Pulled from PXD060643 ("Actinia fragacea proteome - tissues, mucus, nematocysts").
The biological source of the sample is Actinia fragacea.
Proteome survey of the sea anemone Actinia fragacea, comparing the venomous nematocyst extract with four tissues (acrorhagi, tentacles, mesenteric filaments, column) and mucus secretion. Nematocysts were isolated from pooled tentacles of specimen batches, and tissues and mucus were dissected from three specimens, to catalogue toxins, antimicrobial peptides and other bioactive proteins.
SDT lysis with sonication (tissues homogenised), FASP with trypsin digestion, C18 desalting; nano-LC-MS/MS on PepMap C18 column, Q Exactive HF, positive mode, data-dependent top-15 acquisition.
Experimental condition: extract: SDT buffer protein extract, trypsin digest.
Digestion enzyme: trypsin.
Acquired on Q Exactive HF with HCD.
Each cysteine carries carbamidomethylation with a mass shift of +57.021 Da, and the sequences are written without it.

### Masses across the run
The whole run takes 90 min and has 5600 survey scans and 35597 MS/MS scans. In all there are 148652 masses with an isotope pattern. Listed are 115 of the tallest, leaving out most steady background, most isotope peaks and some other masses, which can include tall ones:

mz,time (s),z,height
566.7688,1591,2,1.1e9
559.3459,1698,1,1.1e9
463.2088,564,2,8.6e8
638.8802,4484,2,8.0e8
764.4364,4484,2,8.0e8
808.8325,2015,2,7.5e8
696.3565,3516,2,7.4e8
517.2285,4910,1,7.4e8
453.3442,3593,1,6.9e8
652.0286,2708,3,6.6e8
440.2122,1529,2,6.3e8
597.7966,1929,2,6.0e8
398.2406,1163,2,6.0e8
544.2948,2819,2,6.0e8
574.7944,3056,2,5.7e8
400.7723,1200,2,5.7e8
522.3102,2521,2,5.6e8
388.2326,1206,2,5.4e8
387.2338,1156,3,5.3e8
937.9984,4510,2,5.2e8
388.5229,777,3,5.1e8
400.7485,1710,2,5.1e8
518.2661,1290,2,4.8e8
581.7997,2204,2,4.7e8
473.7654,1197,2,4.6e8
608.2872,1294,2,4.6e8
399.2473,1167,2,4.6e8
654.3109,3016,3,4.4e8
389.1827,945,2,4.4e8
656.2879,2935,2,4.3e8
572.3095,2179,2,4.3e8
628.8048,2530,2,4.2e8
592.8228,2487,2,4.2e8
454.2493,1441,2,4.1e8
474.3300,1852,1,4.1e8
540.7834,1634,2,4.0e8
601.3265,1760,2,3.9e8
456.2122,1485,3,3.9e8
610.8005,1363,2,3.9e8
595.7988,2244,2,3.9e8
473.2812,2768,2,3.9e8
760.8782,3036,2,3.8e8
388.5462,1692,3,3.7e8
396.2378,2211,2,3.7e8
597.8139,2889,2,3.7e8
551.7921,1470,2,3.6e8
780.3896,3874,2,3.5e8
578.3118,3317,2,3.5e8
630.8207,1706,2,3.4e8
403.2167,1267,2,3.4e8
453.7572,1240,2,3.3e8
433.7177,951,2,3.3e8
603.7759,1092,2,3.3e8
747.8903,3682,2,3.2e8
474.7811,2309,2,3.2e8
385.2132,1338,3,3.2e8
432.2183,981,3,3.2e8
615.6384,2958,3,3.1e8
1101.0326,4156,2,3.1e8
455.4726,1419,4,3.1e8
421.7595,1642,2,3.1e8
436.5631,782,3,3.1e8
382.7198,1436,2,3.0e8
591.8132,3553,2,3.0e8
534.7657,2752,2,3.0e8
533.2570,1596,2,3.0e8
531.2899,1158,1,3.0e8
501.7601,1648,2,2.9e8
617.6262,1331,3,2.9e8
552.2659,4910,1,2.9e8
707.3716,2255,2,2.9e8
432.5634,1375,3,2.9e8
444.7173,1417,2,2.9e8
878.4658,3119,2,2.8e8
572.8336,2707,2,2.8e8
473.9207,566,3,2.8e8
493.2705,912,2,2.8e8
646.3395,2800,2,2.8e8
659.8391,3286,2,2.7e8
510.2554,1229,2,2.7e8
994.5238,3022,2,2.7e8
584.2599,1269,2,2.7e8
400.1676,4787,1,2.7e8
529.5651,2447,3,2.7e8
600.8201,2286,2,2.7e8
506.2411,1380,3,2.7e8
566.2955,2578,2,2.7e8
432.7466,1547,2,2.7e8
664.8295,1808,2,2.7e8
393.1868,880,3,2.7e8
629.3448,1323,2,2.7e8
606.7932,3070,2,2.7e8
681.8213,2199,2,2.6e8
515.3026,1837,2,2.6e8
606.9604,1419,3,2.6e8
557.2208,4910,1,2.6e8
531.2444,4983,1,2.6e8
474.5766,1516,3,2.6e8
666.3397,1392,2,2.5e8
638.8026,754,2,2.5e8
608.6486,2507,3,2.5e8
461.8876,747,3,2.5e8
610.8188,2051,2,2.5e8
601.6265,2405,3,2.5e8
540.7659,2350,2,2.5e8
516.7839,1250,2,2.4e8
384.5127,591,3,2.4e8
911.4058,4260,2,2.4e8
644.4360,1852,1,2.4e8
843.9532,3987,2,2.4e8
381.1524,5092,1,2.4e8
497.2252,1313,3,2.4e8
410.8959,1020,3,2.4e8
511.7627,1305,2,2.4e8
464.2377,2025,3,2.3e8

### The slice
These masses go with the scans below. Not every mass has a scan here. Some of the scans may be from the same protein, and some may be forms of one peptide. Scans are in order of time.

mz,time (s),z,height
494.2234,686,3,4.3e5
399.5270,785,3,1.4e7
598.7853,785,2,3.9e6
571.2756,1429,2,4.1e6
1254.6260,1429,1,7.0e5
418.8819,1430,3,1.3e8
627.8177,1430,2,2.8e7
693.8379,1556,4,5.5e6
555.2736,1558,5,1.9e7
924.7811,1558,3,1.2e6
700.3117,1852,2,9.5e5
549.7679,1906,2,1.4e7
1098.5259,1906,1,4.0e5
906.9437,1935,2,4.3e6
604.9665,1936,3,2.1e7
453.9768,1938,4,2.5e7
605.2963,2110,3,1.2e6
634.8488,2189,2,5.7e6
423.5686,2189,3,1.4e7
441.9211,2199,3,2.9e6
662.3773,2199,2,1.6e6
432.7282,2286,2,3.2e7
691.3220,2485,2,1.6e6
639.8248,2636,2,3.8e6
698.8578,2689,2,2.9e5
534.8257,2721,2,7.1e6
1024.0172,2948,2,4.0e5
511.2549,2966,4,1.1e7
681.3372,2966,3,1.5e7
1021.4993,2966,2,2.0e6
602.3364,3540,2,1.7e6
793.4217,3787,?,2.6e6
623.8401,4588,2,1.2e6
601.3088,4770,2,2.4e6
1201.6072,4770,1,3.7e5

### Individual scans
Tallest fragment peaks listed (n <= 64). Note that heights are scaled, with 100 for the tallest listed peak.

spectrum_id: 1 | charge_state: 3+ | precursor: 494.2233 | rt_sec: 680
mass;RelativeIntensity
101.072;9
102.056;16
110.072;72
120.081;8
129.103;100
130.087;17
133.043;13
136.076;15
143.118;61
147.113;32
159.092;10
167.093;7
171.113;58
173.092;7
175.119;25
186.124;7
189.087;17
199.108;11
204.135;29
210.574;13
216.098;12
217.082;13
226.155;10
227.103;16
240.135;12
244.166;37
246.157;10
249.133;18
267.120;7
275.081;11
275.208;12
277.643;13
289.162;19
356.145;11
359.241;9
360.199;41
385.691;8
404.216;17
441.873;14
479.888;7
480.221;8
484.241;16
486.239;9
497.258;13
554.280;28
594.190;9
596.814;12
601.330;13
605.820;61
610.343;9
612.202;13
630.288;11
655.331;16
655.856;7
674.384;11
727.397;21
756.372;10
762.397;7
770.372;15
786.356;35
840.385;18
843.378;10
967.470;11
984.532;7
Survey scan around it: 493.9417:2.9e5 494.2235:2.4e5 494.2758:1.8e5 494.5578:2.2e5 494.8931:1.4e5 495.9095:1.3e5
Ranked matches:
1. (carb)-GGHDDSLTTGHAGGR	80%
2. something unlisted	20%
Annotated peaks: 110.07 imm. H; 175.12 y(1); 249.13 y(5)(2+); 267.12 a(3); 277.64 y(6)(2+); 289.16 y(3); 360.20 y(4); 441.87 y(13)(3+); 497.26 y(5); 554.28 y(6); 594.19 b(6)-18; 612.20 b(6); 655.33 y(7); 756.37 y(8)

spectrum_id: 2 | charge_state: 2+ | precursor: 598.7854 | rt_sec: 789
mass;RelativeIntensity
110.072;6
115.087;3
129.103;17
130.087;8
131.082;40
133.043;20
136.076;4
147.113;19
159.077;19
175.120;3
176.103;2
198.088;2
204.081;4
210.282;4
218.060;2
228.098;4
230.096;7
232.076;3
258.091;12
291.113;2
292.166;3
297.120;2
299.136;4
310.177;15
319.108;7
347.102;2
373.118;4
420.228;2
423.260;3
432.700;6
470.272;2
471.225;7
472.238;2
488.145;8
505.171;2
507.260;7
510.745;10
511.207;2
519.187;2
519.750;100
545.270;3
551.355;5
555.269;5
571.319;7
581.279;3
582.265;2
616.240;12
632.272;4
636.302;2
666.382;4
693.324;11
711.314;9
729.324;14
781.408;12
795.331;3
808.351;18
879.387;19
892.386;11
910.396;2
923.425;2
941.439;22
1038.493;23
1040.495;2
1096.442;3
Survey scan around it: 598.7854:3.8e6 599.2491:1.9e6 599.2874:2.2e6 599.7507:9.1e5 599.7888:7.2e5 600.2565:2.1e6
Ranked matches:
1. SAPCDDKIYK	99%
Annotated peaks: 129.10 y(1)-18; 130.09 y(1)-17; 131.08 a(2); 133.04 imm. C(cam); 136.08 imm. Y; 147.11 y(1); 159.08 b(2); 230.10 internal-PC-28; 258.09 internal-PC; 292.17 y(2)-18; 310.18 y(2); 373.12 internal-PCD; 423.26 y(3); 471.23 y(7)(2+); 472.24 internal-DDKI; 488.15 internal-PCDD; 510.75 y(8)-18(2+); 519.19 internal-CDDK; 519.75 y(8)(2+); 551.36 y(4); 555.27 y(9)(2+); 616.24 internal-PCDDK; 666.38 y(5); 729.32 internal-PCDDKI; 781.41 y(6); 923.43 y(7)-18; 941.44 y(7); 1038.49 y(8)

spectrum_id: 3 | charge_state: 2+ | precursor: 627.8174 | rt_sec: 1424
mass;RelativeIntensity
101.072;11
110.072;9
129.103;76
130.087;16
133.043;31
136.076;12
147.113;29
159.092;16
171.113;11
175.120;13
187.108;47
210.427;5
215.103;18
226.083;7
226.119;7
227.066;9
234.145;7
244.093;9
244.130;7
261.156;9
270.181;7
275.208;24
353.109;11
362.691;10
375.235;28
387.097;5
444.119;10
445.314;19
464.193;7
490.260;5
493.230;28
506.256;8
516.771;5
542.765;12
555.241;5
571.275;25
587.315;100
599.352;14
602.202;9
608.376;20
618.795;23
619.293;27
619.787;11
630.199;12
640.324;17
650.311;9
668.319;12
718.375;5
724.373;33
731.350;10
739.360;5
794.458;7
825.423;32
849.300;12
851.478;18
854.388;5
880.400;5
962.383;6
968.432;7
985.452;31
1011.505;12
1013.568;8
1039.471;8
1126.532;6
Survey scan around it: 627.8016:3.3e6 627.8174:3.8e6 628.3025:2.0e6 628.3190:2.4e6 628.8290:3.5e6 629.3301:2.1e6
Ranked matches:
1. LGVCTHPDLSR	99%
Annotated peaks: 110.07 imm. H; 133.04 imm. C(cam); 171.11 b(2); 175.12 y(1); 270.18 b(3); 362.69 y(6)(2+); 375.24 y(3); 490.26 y(4); 493.23 y(8)(2+); 542.77 y(9)(2+); 571.28 y(10)(2+); 587.32 y(5); 640.32 a(6); 650.31 b(6)-18; 668.32 b(6); 724.37 y(6); 825.42 y(7); 880.40 b(8); 968.43 y(8)-17; 985.45 y(8)

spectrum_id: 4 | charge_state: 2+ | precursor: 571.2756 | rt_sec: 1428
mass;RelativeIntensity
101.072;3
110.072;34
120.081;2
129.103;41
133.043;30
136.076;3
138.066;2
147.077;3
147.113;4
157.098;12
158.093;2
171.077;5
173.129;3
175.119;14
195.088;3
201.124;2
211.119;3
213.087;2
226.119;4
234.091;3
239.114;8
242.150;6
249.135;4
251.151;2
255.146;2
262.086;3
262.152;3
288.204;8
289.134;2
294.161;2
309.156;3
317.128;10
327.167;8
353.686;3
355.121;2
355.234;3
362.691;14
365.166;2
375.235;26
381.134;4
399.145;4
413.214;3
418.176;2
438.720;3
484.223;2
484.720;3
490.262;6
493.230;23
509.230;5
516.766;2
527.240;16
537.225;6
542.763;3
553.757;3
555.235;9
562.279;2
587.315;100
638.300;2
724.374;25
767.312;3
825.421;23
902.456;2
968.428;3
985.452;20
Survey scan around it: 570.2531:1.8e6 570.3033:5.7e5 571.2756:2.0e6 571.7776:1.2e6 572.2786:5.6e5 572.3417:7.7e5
Against scan 3, the neutral mass is about 113.08 Da lighter. The two peak together, so the shorter may have broken off the longer in the ion source. Shared peaks include scan 3's y(4), y(5), y(6), y(6)(2+), y(7), y(8), y(8)(2+) and y(9)(2+). Shifted by that mass: scan 3's b(3) to 157.10 (b(2) here), b(6) to 555.24 (b(5) here), b(8) to 767.31 (b(7) here).
Ranked matches:
1. GVCTHPDLSR	99%
Annotated peaks: 110.07 imm. H; 129.10 a(2); 133.04 imm. C(cam); 157.10 b(2); 158.09 y(1)-17; 173.13 internal-LS-28; 175.12 y(1); 201.12 internal-LS; 211.12 internal-TH-28; 213.09 internal-PD; 234.09 internal-CT-28; 239.11 internal-TH; 262.09 internal-CT; 262.15 y(2); 289.13 a(3); 294.16 y(5)(2+); 317.13 b(3); 353.69 y(6)-18(2+); 362.69 y(6)(2+); 375.24 y(3); 381.13 internal-CTH-18; 399.15 internal-CTH; 413.21 y(7)(2+); 418.18 b(4); 484.22 b(9)(2+); 484.72 y(8)-17(2+); 490.26 y(4); 493.23 y(8)(2+); 527.24 a(5); 537.23 b(5)-18; 542.76 y(9)(2+); 555.24 b(5); 587.32 y(5); 724.37 y(6); 767.31 b(7); 825.42 y(7); 968.43 y(8)-17; 985.45 y(8)

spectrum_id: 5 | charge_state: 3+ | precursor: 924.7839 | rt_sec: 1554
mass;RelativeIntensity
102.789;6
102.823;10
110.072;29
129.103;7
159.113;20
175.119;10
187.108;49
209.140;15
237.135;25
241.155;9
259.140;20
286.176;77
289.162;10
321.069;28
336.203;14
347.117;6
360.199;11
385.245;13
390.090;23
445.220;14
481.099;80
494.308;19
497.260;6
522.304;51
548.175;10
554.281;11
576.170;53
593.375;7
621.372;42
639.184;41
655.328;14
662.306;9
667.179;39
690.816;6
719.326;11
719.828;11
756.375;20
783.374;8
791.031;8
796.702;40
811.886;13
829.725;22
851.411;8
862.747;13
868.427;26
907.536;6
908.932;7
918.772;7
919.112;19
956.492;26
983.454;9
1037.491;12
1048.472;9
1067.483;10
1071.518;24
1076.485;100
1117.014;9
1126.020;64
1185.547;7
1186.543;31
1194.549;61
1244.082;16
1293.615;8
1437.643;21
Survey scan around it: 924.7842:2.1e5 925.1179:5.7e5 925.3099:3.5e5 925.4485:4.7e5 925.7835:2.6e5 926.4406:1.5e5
Ranked matches:
1. SVVVHVGEDDLGKGGHDDSLTTGHAGGR	99%
Annotated peaks: 110.07 imm. H; 159.11 a(2); 175.12 y(1); 187.11 b(2); 209.14 internal-VH-28; 237.14 internal-VH; 286.18 b(3); 289.16 y(3); 336.20 internal-VVH; 360.20 y(4); 385.25 b(4); 494.31 a(5); 497.26 y(5); 522.30 b(5); 554.28 y(6); 593.38 a(6); 621.37 b(6); 655.33 y(7); 662.31 y(13)(2+); 690.82 y(14)(2+); 719.33 y(15)(2+); 719.83 y(15)(2+)+i; 756.38 y(8); 783.37 y(16)(2+); 811.89 y(17)(2+); 829.73 y(25)(3+); 851.41 b(17)(2+); 862.75 y(26)(3+); 868.43 y(18)(2+); 908.93 b(18)(2+); 918.77 precursor-18(3+); 919.11 precursor-17(3+); 956.49 y(10); 983.45 y(20)(2+); 1037.49 b(10); 1067.48 y(22)-18(2+); 1071.52 y(11); 1076.49 y(22)(2+); 1117.01 y(23)-18(2+); 1126.02 y(23)(2+); 1185.55 y(24)-18(2+); 1186.54 y(12); 1194.55 y(24)(2+); 1244.08 y(25)(2+); 1293.62 y(26)(2+); 1437.64 y(15)

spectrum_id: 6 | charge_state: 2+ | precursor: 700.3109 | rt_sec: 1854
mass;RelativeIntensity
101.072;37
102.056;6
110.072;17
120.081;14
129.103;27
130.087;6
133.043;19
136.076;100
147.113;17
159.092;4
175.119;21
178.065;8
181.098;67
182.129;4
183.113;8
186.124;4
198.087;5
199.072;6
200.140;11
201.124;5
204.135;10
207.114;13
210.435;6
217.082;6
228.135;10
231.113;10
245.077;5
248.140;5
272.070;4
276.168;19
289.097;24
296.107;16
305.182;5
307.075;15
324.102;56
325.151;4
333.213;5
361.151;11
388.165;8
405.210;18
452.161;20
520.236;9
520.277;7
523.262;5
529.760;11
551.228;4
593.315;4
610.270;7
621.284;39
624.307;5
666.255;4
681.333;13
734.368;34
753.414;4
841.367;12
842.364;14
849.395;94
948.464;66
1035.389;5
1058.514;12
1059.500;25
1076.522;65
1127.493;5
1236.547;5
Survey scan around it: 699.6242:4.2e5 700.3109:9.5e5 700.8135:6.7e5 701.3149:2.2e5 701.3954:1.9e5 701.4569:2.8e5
Ranked matches:
1. YCQVDITDETR	99%
Annotated peaks: 101.07 imm. Q; 102.06 imm. E; 133.04 imm. C(cam); 136.08 imm. Y; 175.12 y(1); 199.07 internal-TD-18; 200.14 internal-QV-28; 217.08 internal-TD; 228.14 internal-QV; 245.08 internal-DE; 276.17 y(2); 289.10 internal-CQ; 296.11 a(2); 324.10 b(2); 388.17 internal-CQV; 405.21 y(3); 452.16 b(3); 520.24 y(4); 529.76 y(9)-18(2+); 551.23 b(4); 610.27 y(10)-17(2+); 621.28 y(5); 666.26 b(5); 734.37 y(6); 849.40 y(7); 948.46 y(8); 1058.51 y(9)-18; 1059.50 y(9)-17; 1076.52 y(9); 1236.55 y(10)

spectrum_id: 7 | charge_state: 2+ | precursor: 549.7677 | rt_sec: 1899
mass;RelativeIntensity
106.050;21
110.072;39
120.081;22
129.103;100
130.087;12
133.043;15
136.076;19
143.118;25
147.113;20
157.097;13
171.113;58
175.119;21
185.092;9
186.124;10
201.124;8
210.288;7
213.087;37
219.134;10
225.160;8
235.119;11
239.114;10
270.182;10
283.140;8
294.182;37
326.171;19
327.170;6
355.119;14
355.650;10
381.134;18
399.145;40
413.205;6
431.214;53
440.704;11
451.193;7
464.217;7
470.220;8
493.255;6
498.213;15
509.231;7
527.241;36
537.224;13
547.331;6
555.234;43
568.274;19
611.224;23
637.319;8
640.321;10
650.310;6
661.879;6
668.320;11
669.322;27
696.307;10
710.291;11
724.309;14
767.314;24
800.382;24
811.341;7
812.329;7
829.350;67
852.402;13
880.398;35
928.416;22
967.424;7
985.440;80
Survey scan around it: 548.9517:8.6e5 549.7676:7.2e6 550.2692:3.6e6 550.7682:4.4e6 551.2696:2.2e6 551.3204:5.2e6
Relative to scan 3, this peptide measures about 156.10 Da lighter. The peaks in common include that scan's b(2), b(3), b(6) and b(8). Shifted by that mass: scan 3's y(3) to 219.13 (y(2) here), y(5) to 431.21 (y(4) here), y(6) to 568.27 (y(5) here), y(7) to 669.32 (y(6) here), y(8) to 829.35 (y(7) here).
Ranked matches:
1. LGVCTHPDLS	99%
Annotated peaks: 106.05 y(1); 110.07 imm. H; 129.10 internal-GV-28; 133.04 imm. C(cam); 143.12 a(2); 157.10 internal-GV; 171.11 b(2); 185.09 internal-PD-28; 201.12 y(2)-18; 213.09 internal-PD; 219.13 y(2); 235.12 internal-HP; 239.11 internal-TH; 270.18 b(3); 326.17 internal-PDL; 381.13 internal-CTH-18; 399.15 internal-CTH; 413.21 y(4)-18; 431.21 y(4); 440.70 b(8)(2+); 451.19 internal-THPD; 498.21 internal-VCTH; 568.27 y(5); 640.32 a(6); 650.31 b(6)-18; 668.32 b(6); 669.32 y(6); 811.34 y(7)-18; 829.35 y(7); 852.40 a(8); 880.40 b(8); 928.42 y(8); 967.42 y(9)-18; 985.44 y(9)

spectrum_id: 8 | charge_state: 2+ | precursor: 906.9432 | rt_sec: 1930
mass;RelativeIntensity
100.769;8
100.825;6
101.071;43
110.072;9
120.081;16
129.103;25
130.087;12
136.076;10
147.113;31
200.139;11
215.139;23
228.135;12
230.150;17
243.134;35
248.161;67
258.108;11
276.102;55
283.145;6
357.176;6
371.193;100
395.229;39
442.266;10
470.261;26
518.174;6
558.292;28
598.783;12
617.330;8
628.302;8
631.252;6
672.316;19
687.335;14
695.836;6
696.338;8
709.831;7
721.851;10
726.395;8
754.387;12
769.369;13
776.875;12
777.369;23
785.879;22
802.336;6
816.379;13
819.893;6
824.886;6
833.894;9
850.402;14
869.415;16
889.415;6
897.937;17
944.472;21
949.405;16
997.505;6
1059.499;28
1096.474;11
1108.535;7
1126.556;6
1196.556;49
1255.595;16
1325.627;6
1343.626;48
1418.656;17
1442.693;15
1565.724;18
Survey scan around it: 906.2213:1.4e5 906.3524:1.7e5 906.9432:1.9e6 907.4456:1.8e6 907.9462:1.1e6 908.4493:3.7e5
Ranked matches:
1. LEQVFHDKEEYFTK	99%
Annotated peaks: 101.07 imm. Q; 110.07 imm. H; 120.08 imm. F; 129.10 y(1)-18; 130.09 y(1)-17; 136.08 imm. Y; 147.11 y(1); 200.14 internal-QV-28; 215.14 a(2); 228.14 internal-QV; 230.15 y(2)-18; 243.13 b(2); 248.16 y(2); 258.11 internal-EQ; 357.18 internal-EQV; 371.19 b(3); 395.23 y(3); 442.27 a(4); 470.26 b(4); 558.29 y(4); 598.78 y(9)(2+); 617.33 b(5); 628.30 b(10)(2+); 672.32 y(10)(2+); 687.34 y(5); 709.83 b(11)(2+); 721.85 y(11)(2+); 726.40 a(6); 754.39 b(6); 776.88 y(12)-18(2+); 777.37 y(12)-17(2+); 785.88 y(12)(2+); 816.38 y(6); 824.89 b(13)-18(2+); 833.89 b(13)(2+); 850.40 y(13)(2+); 869.42 b(7); 897.94 precursor-18(2+); 944.47 y(7); 997.51 b(8); 1059.50 y(8); 1108.54 b(9)-18; 1126.56 b(9); 1196.56 y(9); 1255.60 b(10); 1325.63 y(10)-18; 1343.63 y(10); 1418.66 b(11); 1442.69 y(11); 1565.72 b(12)

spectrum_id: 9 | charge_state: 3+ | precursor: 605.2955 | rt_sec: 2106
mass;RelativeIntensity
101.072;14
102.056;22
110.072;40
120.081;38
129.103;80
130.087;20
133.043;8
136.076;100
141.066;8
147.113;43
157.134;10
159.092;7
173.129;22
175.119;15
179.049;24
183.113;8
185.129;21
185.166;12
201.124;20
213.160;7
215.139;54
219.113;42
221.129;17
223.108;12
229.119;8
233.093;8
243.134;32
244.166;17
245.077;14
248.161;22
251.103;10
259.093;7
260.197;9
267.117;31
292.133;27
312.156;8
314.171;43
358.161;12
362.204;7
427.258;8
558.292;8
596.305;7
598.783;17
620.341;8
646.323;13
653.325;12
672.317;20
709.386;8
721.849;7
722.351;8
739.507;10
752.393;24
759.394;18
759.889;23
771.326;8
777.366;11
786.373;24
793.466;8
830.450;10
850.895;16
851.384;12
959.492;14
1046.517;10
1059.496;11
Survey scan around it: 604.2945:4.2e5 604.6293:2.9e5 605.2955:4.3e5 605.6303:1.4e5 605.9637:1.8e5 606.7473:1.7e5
Relative to scan 8, the neutral mass is about 0.99 Da heavier. Shared peaks include scan 8's b(2), y(1), y(2), y(4), y(8), y(9)(2+), y(10)(2+) and y(11)(2+). Shifted by that mass, divided by the ion's charge: that scan's y(12)(2+) to 786.37, y(13)(2+) to 850.90.
Ranked matches:
1. LEQ(deam)VFHDKEEYFTK	90%
Annotated peaks: 102.06 imm. E; 110.07 imm. H; 120.08 imm. F; 129.10 y(1)-18; 130.09 y(1)-17; 136.08 imm. Y; 147.11 y(1); 215.14 a(2); 243.13 b(2); 248.16 y(2); 358.16 internal-EQ(deam)V; 558.29 y(4); 598.78 y(9)(2+); 672.32 y(10)(2+); 721.85 y(11)(2+); 722.35 y(11)(2+)+i; 777.37 y(12)-18(2+); 786.37 y(12)(2+); 850.90 y(13)(2+); 1059.50 y(8)

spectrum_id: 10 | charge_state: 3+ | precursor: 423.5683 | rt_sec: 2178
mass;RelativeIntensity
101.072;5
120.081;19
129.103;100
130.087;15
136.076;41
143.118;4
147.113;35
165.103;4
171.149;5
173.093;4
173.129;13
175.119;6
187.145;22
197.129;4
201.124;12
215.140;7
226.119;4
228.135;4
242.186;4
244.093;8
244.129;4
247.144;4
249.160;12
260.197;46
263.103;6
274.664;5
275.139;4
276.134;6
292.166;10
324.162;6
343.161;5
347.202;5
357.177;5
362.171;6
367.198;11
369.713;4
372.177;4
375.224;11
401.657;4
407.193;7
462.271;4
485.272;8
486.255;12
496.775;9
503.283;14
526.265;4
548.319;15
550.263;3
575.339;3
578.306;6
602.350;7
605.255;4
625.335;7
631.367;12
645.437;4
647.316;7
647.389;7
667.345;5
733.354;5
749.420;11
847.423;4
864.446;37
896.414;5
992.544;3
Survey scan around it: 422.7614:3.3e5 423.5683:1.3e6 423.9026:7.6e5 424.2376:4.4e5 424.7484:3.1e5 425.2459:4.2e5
Ranked matches:
1. IYKDFVQDLK	99%
Annotated peaks: 101.07 imm. Q; 120.08 imm. F; 129.10 y(1)-18; 130.09 y(1)-17; 136.08 imm. Y; 147.11 y(1); 228.14 internal-VQ; 242.19 y(2)-18; 244.09 internal-QD; 244.13 internal-KD; 247.14 internal-FV; 249.16 a(2); 260.20 y(2); 263.10 internal-DF; 292.17 internal-YK; 343.16 internal-VQD; 357.18 internal-QDL; 362.17 internal-DFV; 375.22 y(3); 407.19 internal-YKD; 485.27 y(4)-18; 486.26 y(4)-17; 496.78 y(8)(2+); 503.28 y(4); 578.31 y(9)(2+); 602.35 y(5); 667.35 b(5); 749.42 y(6); 847.42 y(7)-17; 864.45 y(7); 992.54 y(8)

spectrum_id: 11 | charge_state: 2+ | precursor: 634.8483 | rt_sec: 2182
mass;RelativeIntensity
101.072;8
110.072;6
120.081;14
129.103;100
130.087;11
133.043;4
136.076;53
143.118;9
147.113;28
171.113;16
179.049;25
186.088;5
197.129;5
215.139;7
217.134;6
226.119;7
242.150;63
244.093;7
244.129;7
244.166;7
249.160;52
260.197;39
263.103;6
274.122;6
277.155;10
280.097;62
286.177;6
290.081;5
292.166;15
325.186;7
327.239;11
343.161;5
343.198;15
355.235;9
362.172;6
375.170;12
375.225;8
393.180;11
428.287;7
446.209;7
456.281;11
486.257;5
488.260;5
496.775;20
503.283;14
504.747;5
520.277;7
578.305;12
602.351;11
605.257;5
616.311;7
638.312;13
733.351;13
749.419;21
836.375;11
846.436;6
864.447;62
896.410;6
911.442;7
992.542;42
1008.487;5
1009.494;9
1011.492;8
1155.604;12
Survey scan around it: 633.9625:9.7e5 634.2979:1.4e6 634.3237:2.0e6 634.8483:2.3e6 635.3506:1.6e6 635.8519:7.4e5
Same neutral mass as scan 10, in a different charge state and at about the same time. Shared peaks include scan 10's y(3), y(4), y(5), y(6), y(7), y(8), y(8)(2+) and y(9)(2+).
Ranked matches:
1. IYKDFVQDLK	99%
Annotated peaks: 101.07 imm. Q; 120.08 imm. F; 129.10 y(1)-18; 130.09 y(1)-17; 136.08 imm. Y; 147.11 y(1); 244.09 internal-QD; 244.13 internal-KD; 249.16 a(2); 260.20 y(2); 263.10 internal-DF; 277.16 b(2); 292.17 internal-YK; 343.16 internal-VQD; 362.17 internal-DFV; 375.23 y(3); 486.26 y(4)-17; 488.26 y(8)-17(2+); 496.78 y(8)(2+); 503.28 y(4); 520.28 b(4); 578.31 y(9)(2+); 602.35 y(5); 749.42 y(6); 846.44 y(7)-18; 864.45 y(7); 992.54 y(8); 1009.49 b(8); 1155.60 y(9)

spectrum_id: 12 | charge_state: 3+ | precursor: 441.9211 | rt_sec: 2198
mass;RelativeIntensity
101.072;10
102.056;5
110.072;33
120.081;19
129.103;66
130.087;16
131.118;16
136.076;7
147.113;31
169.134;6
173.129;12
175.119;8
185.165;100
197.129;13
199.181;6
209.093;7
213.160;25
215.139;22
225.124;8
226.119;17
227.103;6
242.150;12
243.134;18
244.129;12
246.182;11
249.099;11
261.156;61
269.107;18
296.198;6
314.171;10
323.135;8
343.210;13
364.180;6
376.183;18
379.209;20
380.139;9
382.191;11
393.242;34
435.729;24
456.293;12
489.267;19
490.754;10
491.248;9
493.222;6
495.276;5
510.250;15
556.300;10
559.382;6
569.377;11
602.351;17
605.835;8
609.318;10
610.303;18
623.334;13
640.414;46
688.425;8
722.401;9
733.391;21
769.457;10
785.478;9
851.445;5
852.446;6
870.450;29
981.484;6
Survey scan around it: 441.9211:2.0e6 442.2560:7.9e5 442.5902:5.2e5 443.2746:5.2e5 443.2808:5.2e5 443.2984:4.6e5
Ranked matches:
1. IVLQHMIIDNK	99%
Annotated peaks: 101.07 imm. Q; 110.07 imm. H; 129.10 y(1)-18; 130.09 y(1)-17; 147.11 y(1); 185.17 a(2); 213.16 b(2); 242.15 internal-LQ; 244.13 y(2)-17; 261.16 y(2); 269.11 internal-HM; 376.18 y(3); 379.21 internal-LQH; 382.19 internal-HMI; 435.73 y(7)(2+); 489.27 y(4); 490.75 y(8)-18(2+); 491.25 y(8)-17(2+); 495.28 internal-HMII; 510.25 internal-LQHM; 556.30 y(9)(2+); 602.35 y(5); 605.84 y(10)(2+); 722.40 b(6); 733.39 y(6); 852.45 y(7)-18; 870.45 y(7); 981.48 y(8)-17

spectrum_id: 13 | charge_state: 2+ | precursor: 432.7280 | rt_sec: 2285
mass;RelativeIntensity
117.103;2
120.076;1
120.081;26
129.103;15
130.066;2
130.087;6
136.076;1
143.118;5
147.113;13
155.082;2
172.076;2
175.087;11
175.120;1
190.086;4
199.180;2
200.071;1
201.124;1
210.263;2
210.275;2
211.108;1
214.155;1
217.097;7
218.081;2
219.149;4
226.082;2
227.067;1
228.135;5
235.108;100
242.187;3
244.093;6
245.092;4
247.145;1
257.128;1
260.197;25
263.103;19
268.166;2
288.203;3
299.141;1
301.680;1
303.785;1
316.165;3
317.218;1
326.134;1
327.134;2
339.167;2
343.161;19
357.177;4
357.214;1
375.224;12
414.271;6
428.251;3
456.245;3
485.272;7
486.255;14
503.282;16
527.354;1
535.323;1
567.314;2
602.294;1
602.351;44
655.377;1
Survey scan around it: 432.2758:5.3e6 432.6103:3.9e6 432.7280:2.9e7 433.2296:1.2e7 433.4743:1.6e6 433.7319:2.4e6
Against scan 11, this peptide measures about 404.24 Da lighter. The peaks in common include that scan's y(1), y(2), y(3), y(4) and y(5).
Ranked matches:
1. DFVQDLK	99%
Annotated peaks: 120.08 imm. F; 129.10 y(1)-18; 130.09 y(1)-17; 147.11 y(1); 219.15 internal-FV-28; 228.14 internal-VQ; 235.11 a(2); 242.19 y(2)-18; 244.09 internal-QD; 245.09 b(2)-18; 247.15 internal-FV; 260.20 y(2); 263.10 b(2); 301.68 y(5)(2+); 343.16 internal-VQD; 357.18 internal-QDL; 357.21 y(3)-18; 375.22 y(3); 456.25 internal-VQDL; 485.27 y(4)-18; 486.26 y(4)-17; 503.28 y(4); 602.35 y(5)
Probably co-isolated: IIKDQGIIPGIK (3+), giving 317.22 y(3); 414.27 y(4); 527.35 y(5); 655.38 b(6)

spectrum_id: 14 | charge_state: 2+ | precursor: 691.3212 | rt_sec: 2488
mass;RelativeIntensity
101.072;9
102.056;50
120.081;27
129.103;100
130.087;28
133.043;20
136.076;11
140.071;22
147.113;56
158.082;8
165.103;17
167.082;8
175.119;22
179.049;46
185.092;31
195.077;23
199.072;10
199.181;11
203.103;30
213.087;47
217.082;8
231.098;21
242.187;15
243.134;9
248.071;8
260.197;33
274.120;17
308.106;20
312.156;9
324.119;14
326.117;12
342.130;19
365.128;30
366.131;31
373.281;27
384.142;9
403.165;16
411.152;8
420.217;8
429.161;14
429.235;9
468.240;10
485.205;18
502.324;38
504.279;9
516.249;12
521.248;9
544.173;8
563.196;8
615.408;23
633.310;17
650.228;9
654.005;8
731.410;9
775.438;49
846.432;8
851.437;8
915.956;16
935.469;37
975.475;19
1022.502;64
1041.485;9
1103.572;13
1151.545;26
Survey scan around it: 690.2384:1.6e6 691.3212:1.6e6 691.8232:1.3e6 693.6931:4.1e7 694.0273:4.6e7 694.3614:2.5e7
Ranked matches: none found

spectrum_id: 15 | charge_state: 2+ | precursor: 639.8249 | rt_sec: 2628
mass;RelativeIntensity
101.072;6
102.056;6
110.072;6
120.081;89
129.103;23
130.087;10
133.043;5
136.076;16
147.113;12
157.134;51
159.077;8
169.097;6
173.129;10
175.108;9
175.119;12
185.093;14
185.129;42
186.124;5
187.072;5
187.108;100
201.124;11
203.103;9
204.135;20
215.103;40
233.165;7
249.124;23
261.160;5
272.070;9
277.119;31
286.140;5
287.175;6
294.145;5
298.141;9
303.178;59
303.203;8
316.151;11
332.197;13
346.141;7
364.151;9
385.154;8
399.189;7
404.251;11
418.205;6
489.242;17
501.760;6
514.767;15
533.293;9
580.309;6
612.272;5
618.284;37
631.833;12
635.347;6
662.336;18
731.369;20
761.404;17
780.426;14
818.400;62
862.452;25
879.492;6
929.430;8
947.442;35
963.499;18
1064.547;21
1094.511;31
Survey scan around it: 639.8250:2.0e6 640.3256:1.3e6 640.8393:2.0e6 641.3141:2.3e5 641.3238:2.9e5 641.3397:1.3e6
Ranked matches:
1. ALFESIEADQR	90%
Annotated peaks: 101.07 imm. Q; 102.06 imm. E; 120.08 imm. F; 157.13 a(2); 159.08 internal-AD-28; 173.13 internal-SI-28; 175.12 y(1); 185.13 b(2); 187.07 internal-AD; 201.12 internal-SI; 233.17 internal-LF-28; 249.12 internal-FE-28; 261.16 internal-LF; 277.12 internal-FE; 303.18 y(2); 332.20 b(3); 346.14 internal-FES-18; 364.15 internal-FES; 418.21 y(3); 489.24 y(4); 618.28 y(5); 731.37 y(6); 818.40 y(7); 929.43 y(8)-18; 947.44 y(8); 1094.51 y(9)

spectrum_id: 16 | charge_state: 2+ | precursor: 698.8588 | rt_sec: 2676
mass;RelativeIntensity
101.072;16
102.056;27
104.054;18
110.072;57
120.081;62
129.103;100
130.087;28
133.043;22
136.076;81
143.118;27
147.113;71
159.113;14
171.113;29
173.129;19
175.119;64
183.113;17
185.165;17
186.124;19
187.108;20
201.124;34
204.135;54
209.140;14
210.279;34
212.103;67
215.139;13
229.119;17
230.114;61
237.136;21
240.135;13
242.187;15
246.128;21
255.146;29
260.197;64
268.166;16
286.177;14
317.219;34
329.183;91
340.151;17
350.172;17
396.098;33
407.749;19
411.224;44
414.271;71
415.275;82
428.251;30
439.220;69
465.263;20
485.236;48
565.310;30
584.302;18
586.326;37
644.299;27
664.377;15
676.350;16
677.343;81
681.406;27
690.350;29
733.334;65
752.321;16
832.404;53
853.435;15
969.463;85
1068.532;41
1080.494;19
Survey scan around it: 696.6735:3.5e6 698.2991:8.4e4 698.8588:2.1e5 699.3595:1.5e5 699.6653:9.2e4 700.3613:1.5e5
Ranked matches:
1. (carb)-SVVVHVGEDDLGK	90%
Annotated peaks: 102.06 imm. E; 110.07 imm. H; 129.10 y(1)-18; 130.09 y(1)-17; 147.11 y(1); 186.12 y(2)-18; 187.11 y(2)-17; 204.14 y(2); 212.10 b(2)-18; 230.11 b(2); 317.22 y(3); 329.18 b(3); 428.25 b(4); 485.24 y(9)(2+); 565.31 b(5); 584.30 y(11)(2+); 664.38 b(6); 690.35 precursor-17(2+); 733.33 y(7); 832.40 y(8); 969.46 y(9); 1068.53 y(10); 1080.49 b(10)

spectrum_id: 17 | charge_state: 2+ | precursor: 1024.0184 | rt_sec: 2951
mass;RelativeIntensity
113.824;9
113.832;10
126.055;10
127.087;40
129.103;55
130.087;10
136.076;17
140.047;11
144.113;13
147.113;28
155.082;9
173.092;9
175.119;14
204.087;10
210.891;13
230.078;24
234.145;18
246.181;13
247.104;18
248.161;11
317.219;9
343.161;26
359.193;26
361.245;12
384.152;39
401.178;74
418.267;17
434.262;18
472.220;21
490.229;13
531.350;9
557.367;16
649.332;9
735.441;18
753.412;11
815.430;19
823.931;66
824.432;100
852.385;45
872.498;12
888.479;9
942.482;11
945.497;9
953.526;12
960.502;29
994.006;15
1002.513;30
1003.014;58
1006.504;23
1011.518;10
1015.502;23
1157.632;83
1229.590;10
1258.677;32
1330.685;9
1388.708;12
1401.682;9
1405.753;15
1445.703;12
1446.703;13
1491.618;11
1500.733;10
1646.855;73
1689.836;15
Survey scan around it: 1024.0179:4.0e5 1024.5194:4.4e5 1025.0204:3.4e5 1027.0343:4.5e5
Ranked matches:
1. IDNMKNYDVTVGYVTVSK via the M+1 peak	75%
2. IDNMKN(deam)YDVTVGYVTVSK	5%
3. something unlisted	20%
The 1 Da shift has two readings: isotope or deamidation.
Annotated peaks for the first candidate: 129.10 y(1)-18; 130.09 y(1)-17; 136.08 imm. Y; 147.11 y(1); 234.15 y(2); 343.16 b(3); 434.26 y(4); 753.41 y(7); 953.53 y(9); 1330.69 y(12)

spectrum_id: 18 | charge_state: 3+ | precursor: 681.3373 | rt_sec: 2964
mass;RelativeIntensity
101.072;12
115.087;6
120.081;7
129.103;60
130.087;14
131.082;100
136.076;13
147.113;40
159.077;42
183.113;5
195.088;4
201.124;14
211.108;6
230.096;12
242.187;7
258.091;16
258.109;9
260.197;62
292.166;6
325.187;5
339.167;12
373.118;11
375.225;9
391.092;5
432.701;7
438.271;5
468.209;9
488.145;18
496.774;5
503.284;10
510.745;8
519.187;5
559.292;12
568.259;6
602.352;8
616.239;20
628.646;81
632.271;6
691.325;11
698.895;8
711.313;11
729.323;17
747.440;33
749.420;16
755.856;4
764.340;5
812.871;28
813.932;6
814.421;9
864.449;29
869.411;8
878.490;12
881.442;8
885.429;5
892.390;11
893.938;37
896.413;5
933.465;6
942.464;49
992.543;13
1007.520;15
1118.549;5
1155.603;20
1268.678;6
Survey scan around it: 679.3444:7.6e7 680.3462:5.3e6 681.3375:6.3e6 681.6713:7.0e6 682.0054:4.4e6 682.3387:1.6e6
Compared with scan 10, the neutral mass is about 773.31 Da heavier. Recurring here: scan 10's y(2), y(3), y(4), y(5), y(6), y(7), y(8) and y(8)(2+).
Ranked matches:
1. SAPCDDKIYKDFVQDLK	99%
Annotated peaks: 101.07 imm. Q; 120.08 imm. F; 129.10 y(1)-18; 130.09 y(1)-17; 131.08 a(2); 136.08 imm. Y; 147.11 y(1); 159.08 b(2); 230.10 internal-PC-28; 242.19 y(2)-18; 258.09 internal-PC; 260.20 y(2); 292.17 internal-YK; 373.12 internal-PCD; 375.23 y(3); 391.09 internal-CDD; 488.15 internal-PCDD; 496.77 y(8)(2+); 503.28 y(4); 519.19 internal-CDDK; 602.35 y(5); 616.24 internal-PCDDK; 628.65 y(15)(3+); 698.90 y(11)(2+); 729.32 internal-PCDDKI; 749.42 y(6); 813.93 y(13)(2+); 864.45 y(7); 885.43 y(14)-17(2+); 893.94 y(14)(2+); 933.47 y(15)-18(2+); 942.46 y(15)(2+); 992.54 y(8); 1155.60 y(9)

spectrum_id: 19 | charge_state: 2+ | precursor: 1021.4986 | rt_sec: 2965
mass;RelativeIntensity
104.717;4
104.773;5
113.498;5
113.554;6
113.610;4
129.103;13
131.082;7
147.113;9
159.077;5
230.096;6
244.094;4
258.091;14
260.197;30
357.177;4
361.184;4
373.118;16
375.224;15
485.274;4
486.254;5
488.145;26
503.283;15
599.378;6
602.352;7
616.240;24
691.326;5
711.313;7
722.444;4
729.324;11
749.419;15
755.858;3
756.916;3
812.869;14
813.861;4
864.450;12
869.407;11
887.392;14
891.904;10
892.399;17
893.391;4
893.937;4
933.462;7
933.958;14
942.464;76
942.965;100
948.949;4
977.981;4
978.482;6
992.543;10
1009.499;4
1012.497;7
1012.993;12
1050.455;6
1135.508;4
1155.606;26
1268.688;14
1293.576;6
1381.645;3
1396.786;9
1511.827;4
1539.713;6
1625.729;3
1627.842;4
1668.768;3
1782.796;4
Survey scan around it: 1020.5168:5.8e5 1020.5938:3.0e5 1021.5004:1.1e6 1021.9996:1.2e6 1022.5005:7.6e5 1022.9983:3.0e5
Same neutral mass as scan 18, at another charge and at about the same time. Shared peaks include that scan's y(4), y(5), y(6), y(7), y(8), y(9), y(14)(2+) and y(15)(2+).
Ranked matches:
1. SAPCDDKIYKDFVQDLK	99%
Annotated peaks: 129.10 y(1)-18; 131.08 a(2); 147.11 y(1); 159.08 b(2); 230.10 internal-PC-28; 244.09 internal-QD; 258.09 internal-PC; 260.20 y(2); 357.18 internal-QDL; 373.12 internal-PCD; 375.22 y(3); 485.27 y(4)-18; 486.25 y(4)-17; 488.15 internal-PCDD; 503.28 y(4); 602.35 y(5); 616.24 internal-PCDDK; 729.32 internal-PCDDKI; 749.42 y(6); 864.45 y(7); 887.39 b(8); 891.90 b(15)(2+); 892.40 b(15)(2+)+i; 893.94 y(14)(2+); 933.46 y(15)-18(2+); 933.96 y(15)-17(2+); 942.46 y(15)(2+); 942.97 y(15)(2+)+i; 977.98 y(16)(2+); 978.48 y(16)(2+)+i; 992.54 y(8); 1012.50 precursor-18(2+); 1012.99 precursor-17(2+); 1050.46 b(9); 1155.61 y(9); 1268.69 y(10); 1293.58 b(11); 1396.79 y(11); 1539.71 b(13); 1782.80 b(15)

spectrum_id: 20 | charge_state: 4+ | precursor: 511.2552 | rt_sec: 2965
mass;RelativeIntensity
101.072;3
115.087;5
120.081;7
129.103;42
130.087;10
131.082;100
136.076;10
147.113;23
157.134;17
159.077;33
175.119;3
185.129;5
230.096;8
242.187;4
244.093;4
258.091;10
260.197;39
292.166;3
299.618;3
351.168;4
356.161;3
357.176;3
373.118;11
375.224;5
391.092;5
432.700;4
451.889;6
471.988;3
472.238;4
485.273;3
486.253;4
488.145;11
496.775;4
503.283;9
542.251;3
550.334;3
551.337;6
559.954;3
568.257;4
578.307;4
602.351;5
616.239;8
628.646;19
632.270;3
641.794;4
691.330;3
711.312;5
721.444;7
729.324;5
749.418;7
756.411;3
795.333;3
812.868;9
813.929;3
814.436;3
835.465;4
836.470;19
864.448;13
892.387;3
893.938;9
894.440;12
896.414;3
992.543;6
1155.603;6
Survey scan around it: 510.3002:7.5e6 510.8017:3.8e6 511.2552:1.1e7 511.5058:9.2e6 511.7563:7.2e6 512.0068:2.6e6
The same neutral mass as scan 18, in a different charge state and at about the same time. The peaks in common include scan 18's y(6), y(7), y(8), y(8)(2+), y(9), y(13)(2+), y(14)(2+) and y(15)(3+).
Ranked matches:
1. SAPCDDKIYKDFVQDLK	99%
Annotated peaks: 101.07 imm. Q; 120.08 imm. F; 129.10 y(1)-18; 130.09 y(1)-17; 131.08 a(2); 136.08 imm. Y; 147.11 y(1); 159.08 b(2); 230.10 internal-PC-28; 242.19 y(2)-18; 244.09 internal-QD; 258.09 internal-PC; 260.20 y(2); 292.17 internal-YK; 357.18 internal-QDL; 373.12 internal-PCD; 375.22 y(3); 391.09 internal-CDD; 472.24 internal-DDKI; 485.27 y(4)-18; 486.25 y(4)-17; 488.15 internal-PCDD; 496.78 y(8)(2+); 503.28 y(4); 578.31 y(9)(2+); 602.35 y(5); 616.24 internal-PCDDK; 628.65 y(15)(3+); 729.32 internal-PCDDKI; 749.42 y(6); 756.41 y(12)(2+); 813.93 y(13)(2+); 814.44 y(13)(2+)+i; 864.45 y(7); 893.94 y(14)(2+); 894.44 y(14)(2+)+i; 992.54 y(8); 1155.60 y(9)

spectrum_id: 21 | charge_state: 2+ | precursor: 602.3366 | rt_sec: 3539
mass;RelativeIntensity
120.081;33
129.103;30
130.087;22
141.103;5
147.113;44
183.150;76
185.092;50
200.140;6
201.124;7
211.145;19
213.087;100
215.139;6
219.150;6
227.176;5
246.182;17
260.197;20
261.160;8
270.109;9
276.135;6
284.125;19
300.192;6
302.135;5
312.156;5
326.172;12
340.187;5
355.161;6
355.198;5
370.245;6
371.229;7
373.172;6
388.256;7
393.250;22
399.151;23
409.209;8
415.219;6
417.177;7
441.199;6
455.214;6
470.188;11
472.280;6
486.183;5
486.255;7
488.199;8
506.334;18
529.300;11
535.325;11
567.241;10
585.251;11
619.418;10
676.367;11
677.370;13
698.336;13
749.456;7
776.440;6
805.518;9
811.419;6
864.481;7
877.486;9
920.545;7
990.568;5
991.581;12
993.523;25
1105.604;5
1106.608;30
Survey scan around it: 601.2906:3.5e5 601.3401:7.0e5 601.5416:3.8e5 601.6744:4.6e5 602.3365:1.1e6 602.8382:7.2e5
Ranked matches:
1. PIEDTLFQLK	99%
Annotated peaks: 120.08 imm. F; 129.10 y(1)-18; 130.09 y(1)-17; 147.11 y(1); 183.15 a(2); 211.15 b(2); 260.20 y(2); 340.19 b(3); 370.25 y(3)-18; 371.23 y(3)-17; 388.26 y(3); 455.21 b(4); 535.33 y(4); 749.46 y(6); 864.48 y(7); 993.52 y(8); 1106.61 y(9)

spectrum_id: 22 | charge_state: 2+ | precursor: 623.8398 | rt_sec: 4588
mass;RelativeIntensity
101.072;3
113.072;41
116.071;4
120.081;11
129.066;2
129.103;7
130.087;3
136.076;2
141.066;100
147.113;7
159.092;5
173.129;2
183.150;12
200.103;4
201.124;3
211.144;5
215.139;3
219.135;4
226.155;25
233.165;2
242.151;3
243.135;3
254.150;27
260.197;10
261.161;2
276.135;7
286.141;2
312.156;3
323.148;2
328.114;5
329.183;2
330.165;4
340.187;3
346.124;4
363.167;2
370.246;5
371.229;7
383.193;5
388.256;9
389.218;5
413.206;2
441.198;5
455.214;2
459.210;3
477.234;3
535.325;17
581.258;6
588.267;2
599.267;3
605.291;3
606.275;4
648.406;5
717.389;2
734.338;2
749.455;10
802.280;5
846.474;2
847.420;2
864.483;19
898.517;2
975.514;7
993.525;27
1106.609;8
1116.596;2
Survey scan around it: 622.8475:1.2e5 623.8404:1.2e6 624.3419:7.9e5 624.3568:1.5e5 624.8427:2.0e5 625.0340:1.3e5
Compared with scan 21, this peptide measures about 43.01 Da heavier. The peaks in common include scan 21's y(1), y(2), y(3), y(4), y(6), y(7), y(8) and y(9). Moved by the same mass: that scan's b(2) to 254.15, b(3) to 383.19.
Ranked matches:
1. (carb)-PIEDTLFQLK	85%
2. something unlisted	15%
Annotated peaks: 101.07 imm. Q; 113.07 a(1); 120.08 imm. F; 129.10 y(1)-18; 130.09 y(1)-17; 141.07 b(1); 147.11 y(1); 215.14 internal-TL; 226.16 a(2); 233.17 internal-LF-28; 242.15 internal-QL; 243.14 internal-IE; 254.15 b(2); 260.20 y(2); 261.16 internal-LF; 276.14 internal-FQ; 312.16 internal-DTL-18; 328.11 internal-EDT-18; 330.17 internal-DTL; 346.12 internal-EDT; 370.25 y(3)-18; 371.23 y(3)-17; 383.19 b(3); 388.26 y(3); 389.22 internal-LFQ; 459.21 internal-IEDT; 477.23 internal-DTLF; 535.33 y(4); 581.26 b(5)-18; 599.27 b(5); 648.41 y(5); 749.46 y(6); 846.47 y(7)-18; 864.48 y(7); 975.51 y(8)-18; 993.53 y(8); 1106.61 y(9)

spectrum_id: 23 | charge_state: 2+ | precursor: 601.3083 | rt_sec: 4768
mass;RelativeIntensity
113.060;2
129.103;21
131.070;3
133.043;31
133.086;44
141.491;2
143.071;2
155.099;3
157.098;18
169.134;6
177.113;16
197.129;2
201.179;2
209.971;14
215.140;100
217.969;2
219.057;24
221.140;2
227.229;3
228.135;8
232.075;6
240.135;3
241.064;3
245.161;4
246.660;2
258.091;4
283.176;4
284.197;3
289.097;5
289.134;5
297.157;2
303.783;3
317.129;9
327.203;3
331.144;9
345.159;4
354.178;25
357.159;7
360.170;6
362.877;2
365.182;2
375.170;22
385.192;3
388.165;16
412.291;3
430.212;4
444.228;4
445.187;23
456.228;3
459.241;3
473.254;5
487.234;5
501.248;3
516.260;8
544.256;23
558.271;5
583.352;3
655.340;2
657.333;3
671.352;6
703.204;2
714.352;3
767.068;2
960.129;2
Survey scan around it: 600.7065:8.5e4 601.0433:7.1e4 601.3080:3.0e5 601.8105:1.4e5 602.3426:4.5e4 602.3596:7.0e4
Ranked matches:
1. (carb)-LACGVIGICPV	90%
Annotated peaks: 129.10 a(1); 133.04 imm. C(cam); 157.10 b(1); 197.13 y(2)-18; 215.14 y(2); 228.14 b(2); 232.08 internal-AC; 258.09 internal-CP; 284.20 internal-IGI; 289.10 internal-ACG; 317.13 internal-CGV; 327.20 internal-GVIG; 331.14 internal-GIC; 357.16 y(3)-18; 360.17 a(3); 375.17 y(3); 388.17 b(3); 430.21 internal-CGVI; 444.23 internal-IGIC; 445.19 b(4); 516.26 a(5); 544.26 b(5); 657.33 b(6)

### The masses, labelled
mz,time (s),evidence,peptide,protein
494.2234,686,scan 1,(carb)-GGHDDSLTTGHAGGR (uncertain),"Superoxide dismutase [Cu-Zn] (A0A6P8IYQ1), if the peptide is right"
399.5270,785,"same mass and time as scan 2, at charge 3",SAPCDDKIYK,Uncharacterized protein LOC116299663 (A0A6P8IDF9)
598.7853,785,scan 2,SAPCDDKIYK,Uncharacterized protein LOC116299663 (A0A6P8IDF9)
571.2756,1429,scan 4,GVCTHPDLSR,Uncharacterized protein LOC116299663 (A0A6P8IDF9)
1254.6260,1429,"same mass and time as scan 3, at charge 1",LGVCTHPDLSR,Uncharacterized protein LOC116299663 (A0A6P8IDF9)
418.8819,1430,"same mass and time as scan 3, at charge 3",LGVCTHPDLSR,Uncharacterized protein LOC116299663 (A0A6P8IDF9)
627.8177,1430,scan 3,LGVCTHPDLSR,Uncharacterized protein LOC116299663 (A0A6P8IDF9)
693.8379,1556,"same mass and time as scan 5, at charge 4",SVVVHVGEDDLGKGGHDDSLTTGHAGGR,Superoxide dismutase [Cu-Zn] (A0A6P8IYQ1)
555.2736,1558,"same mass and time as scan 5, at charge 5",SVVVHVGEDDLGKGGHDDSLTTGHAGGR,Superoxide dismutase [Cu-Zn] (A0A6P8IYQ1)
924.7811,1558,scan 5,SVVVHVGEDDLGKGGHDDSLTTGHAGGR,Superoxide dismutase [Cu-Zn] (A0A6P8IYQ1)
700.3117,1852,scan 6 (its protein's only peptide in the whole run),YCQVDITDETR,Biogenesis of lysosome-related organelles complex 1 subunit 4-like (A0A6P8IA71) (rests on one peptide)
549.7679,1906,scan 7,LGVCTHPDLS,Uncharacterized protein LOC116299663 (A0A6P8IDF9)
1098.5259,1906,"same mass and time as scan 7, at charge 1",LGVCTHPDLS,Uncharacterized protein LOC116299663 (A0A6P8IDF9)
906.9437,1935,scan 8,LEQVFHDKEEYFTK,a variant or close relative of Uncharacterized protein LOC116299663 (A0A6P8IDF9)
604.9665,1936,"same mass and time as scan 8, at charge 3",LEQVFHDKEEYFTK,a variant or close relative of Uncharacterized protein LOC116299663 (A0A6P8IDF9)
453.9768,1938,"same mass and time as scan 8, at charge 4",LEQVFHDKEEYFTK,a variant or close relative of Uncharacterized protein LOC116299663 (A0A6P8IDF9)
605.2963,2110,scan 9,LEQ(deam)VFHDKEEYFTK,a variant or close relative of Uncharacterized protein LOC116299663 (A0A6P8IDF9)
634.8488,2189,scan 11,IYKDFVQDLK,Uncharacterized protein LOC116299663 (A0A6P8IDF9)
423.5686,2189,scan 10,IYKDFVQDLK,Uncharacterized protein LOC116299663 (A0A6P8IDF9)
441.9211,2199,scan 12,IVLQHMIIDNK,Uncharacterized protein LOC116299663 (A0A6P8IDF9)
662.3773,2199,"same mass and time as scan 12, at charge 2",IVLQHMIIDNK,Uncharacterized protein LOC116299663 (A0A6P8IDF9)
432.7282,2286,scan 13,DFVQDLK,Uncharacterized protein LOC116299663 (A0A6P8IDF9)
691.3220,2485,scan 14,unknown,-
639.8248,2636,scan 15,ALFESIEADQR,4-hydroxyphenylpyruvate dioxygenase (A0A6P8H8F0)
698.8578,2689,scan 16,(carb)-SVVVHVGEDDLGK,Superoxide dismutase [Cu-Zn] (A0A6P8IYQ1)
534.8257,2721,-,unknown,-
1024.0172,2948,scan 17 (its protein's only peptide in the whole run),IDNMKNYDVTVGYVTVSK via the M+1 peak (uncertain),MOXD1 homolog 2-like (A0A6P8HP27) (rests on one peptide)
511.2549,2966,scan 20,SAPCDDKIYKDFVQDLK,Uncharacterized protein LOC116299663 (A0A6P8IDF9)
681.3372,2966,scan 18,SAPCDDKIYKDFVQDLK,Uncharacterized protein LOC116299663 (A0A6P8IDF9)
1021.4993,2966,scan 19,SAPCDDKIYKDFVQDLK,Uncharacterized protein LOC116299663 (A0A6P8IDF9)
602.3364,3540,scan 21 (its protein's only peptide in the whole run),PIEDTLFQLK,Charged multivesicular body protein 1a-like (A0A6P8HGY5) (rests on one peptide)
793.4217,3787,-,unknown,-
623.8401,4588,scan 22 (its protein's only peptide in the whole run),(carb)-PIEDTLFQLK,Charged multivesicular body protein 1a-like (A0A6P8HGY5) (rests on one peptide)
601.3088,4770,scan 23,(carb)-LACGVIGICPV,Superoxide dismutase [Cu-Zn] (A0A6P8IYQ1)
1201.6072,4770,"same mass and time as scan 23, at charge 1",(carb)-LACGVIGICPV,Superoxide dismutase [Cu-Zn] (A0A6P8IYQ1)

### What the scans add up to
- Scans 2, 3, 4, 7, 8, 9, 10, 11, 12, 13, 18, 19 and 20: 9 peptides of Uncharacterized protein LOC116299663 (LOC116299663, A0A6P8IDF9, Actinia tenebrosa) or of its close relatives.
- Scans 5, 16 and 23: 3 peptides of Superoxide dismutase [Cu-Zn] (LOC116305326, A0A6P8IYQ1, Actinia tenebrosa). These scans cover residues 115-153 of its 153 residues. Scan 1 may belong here too.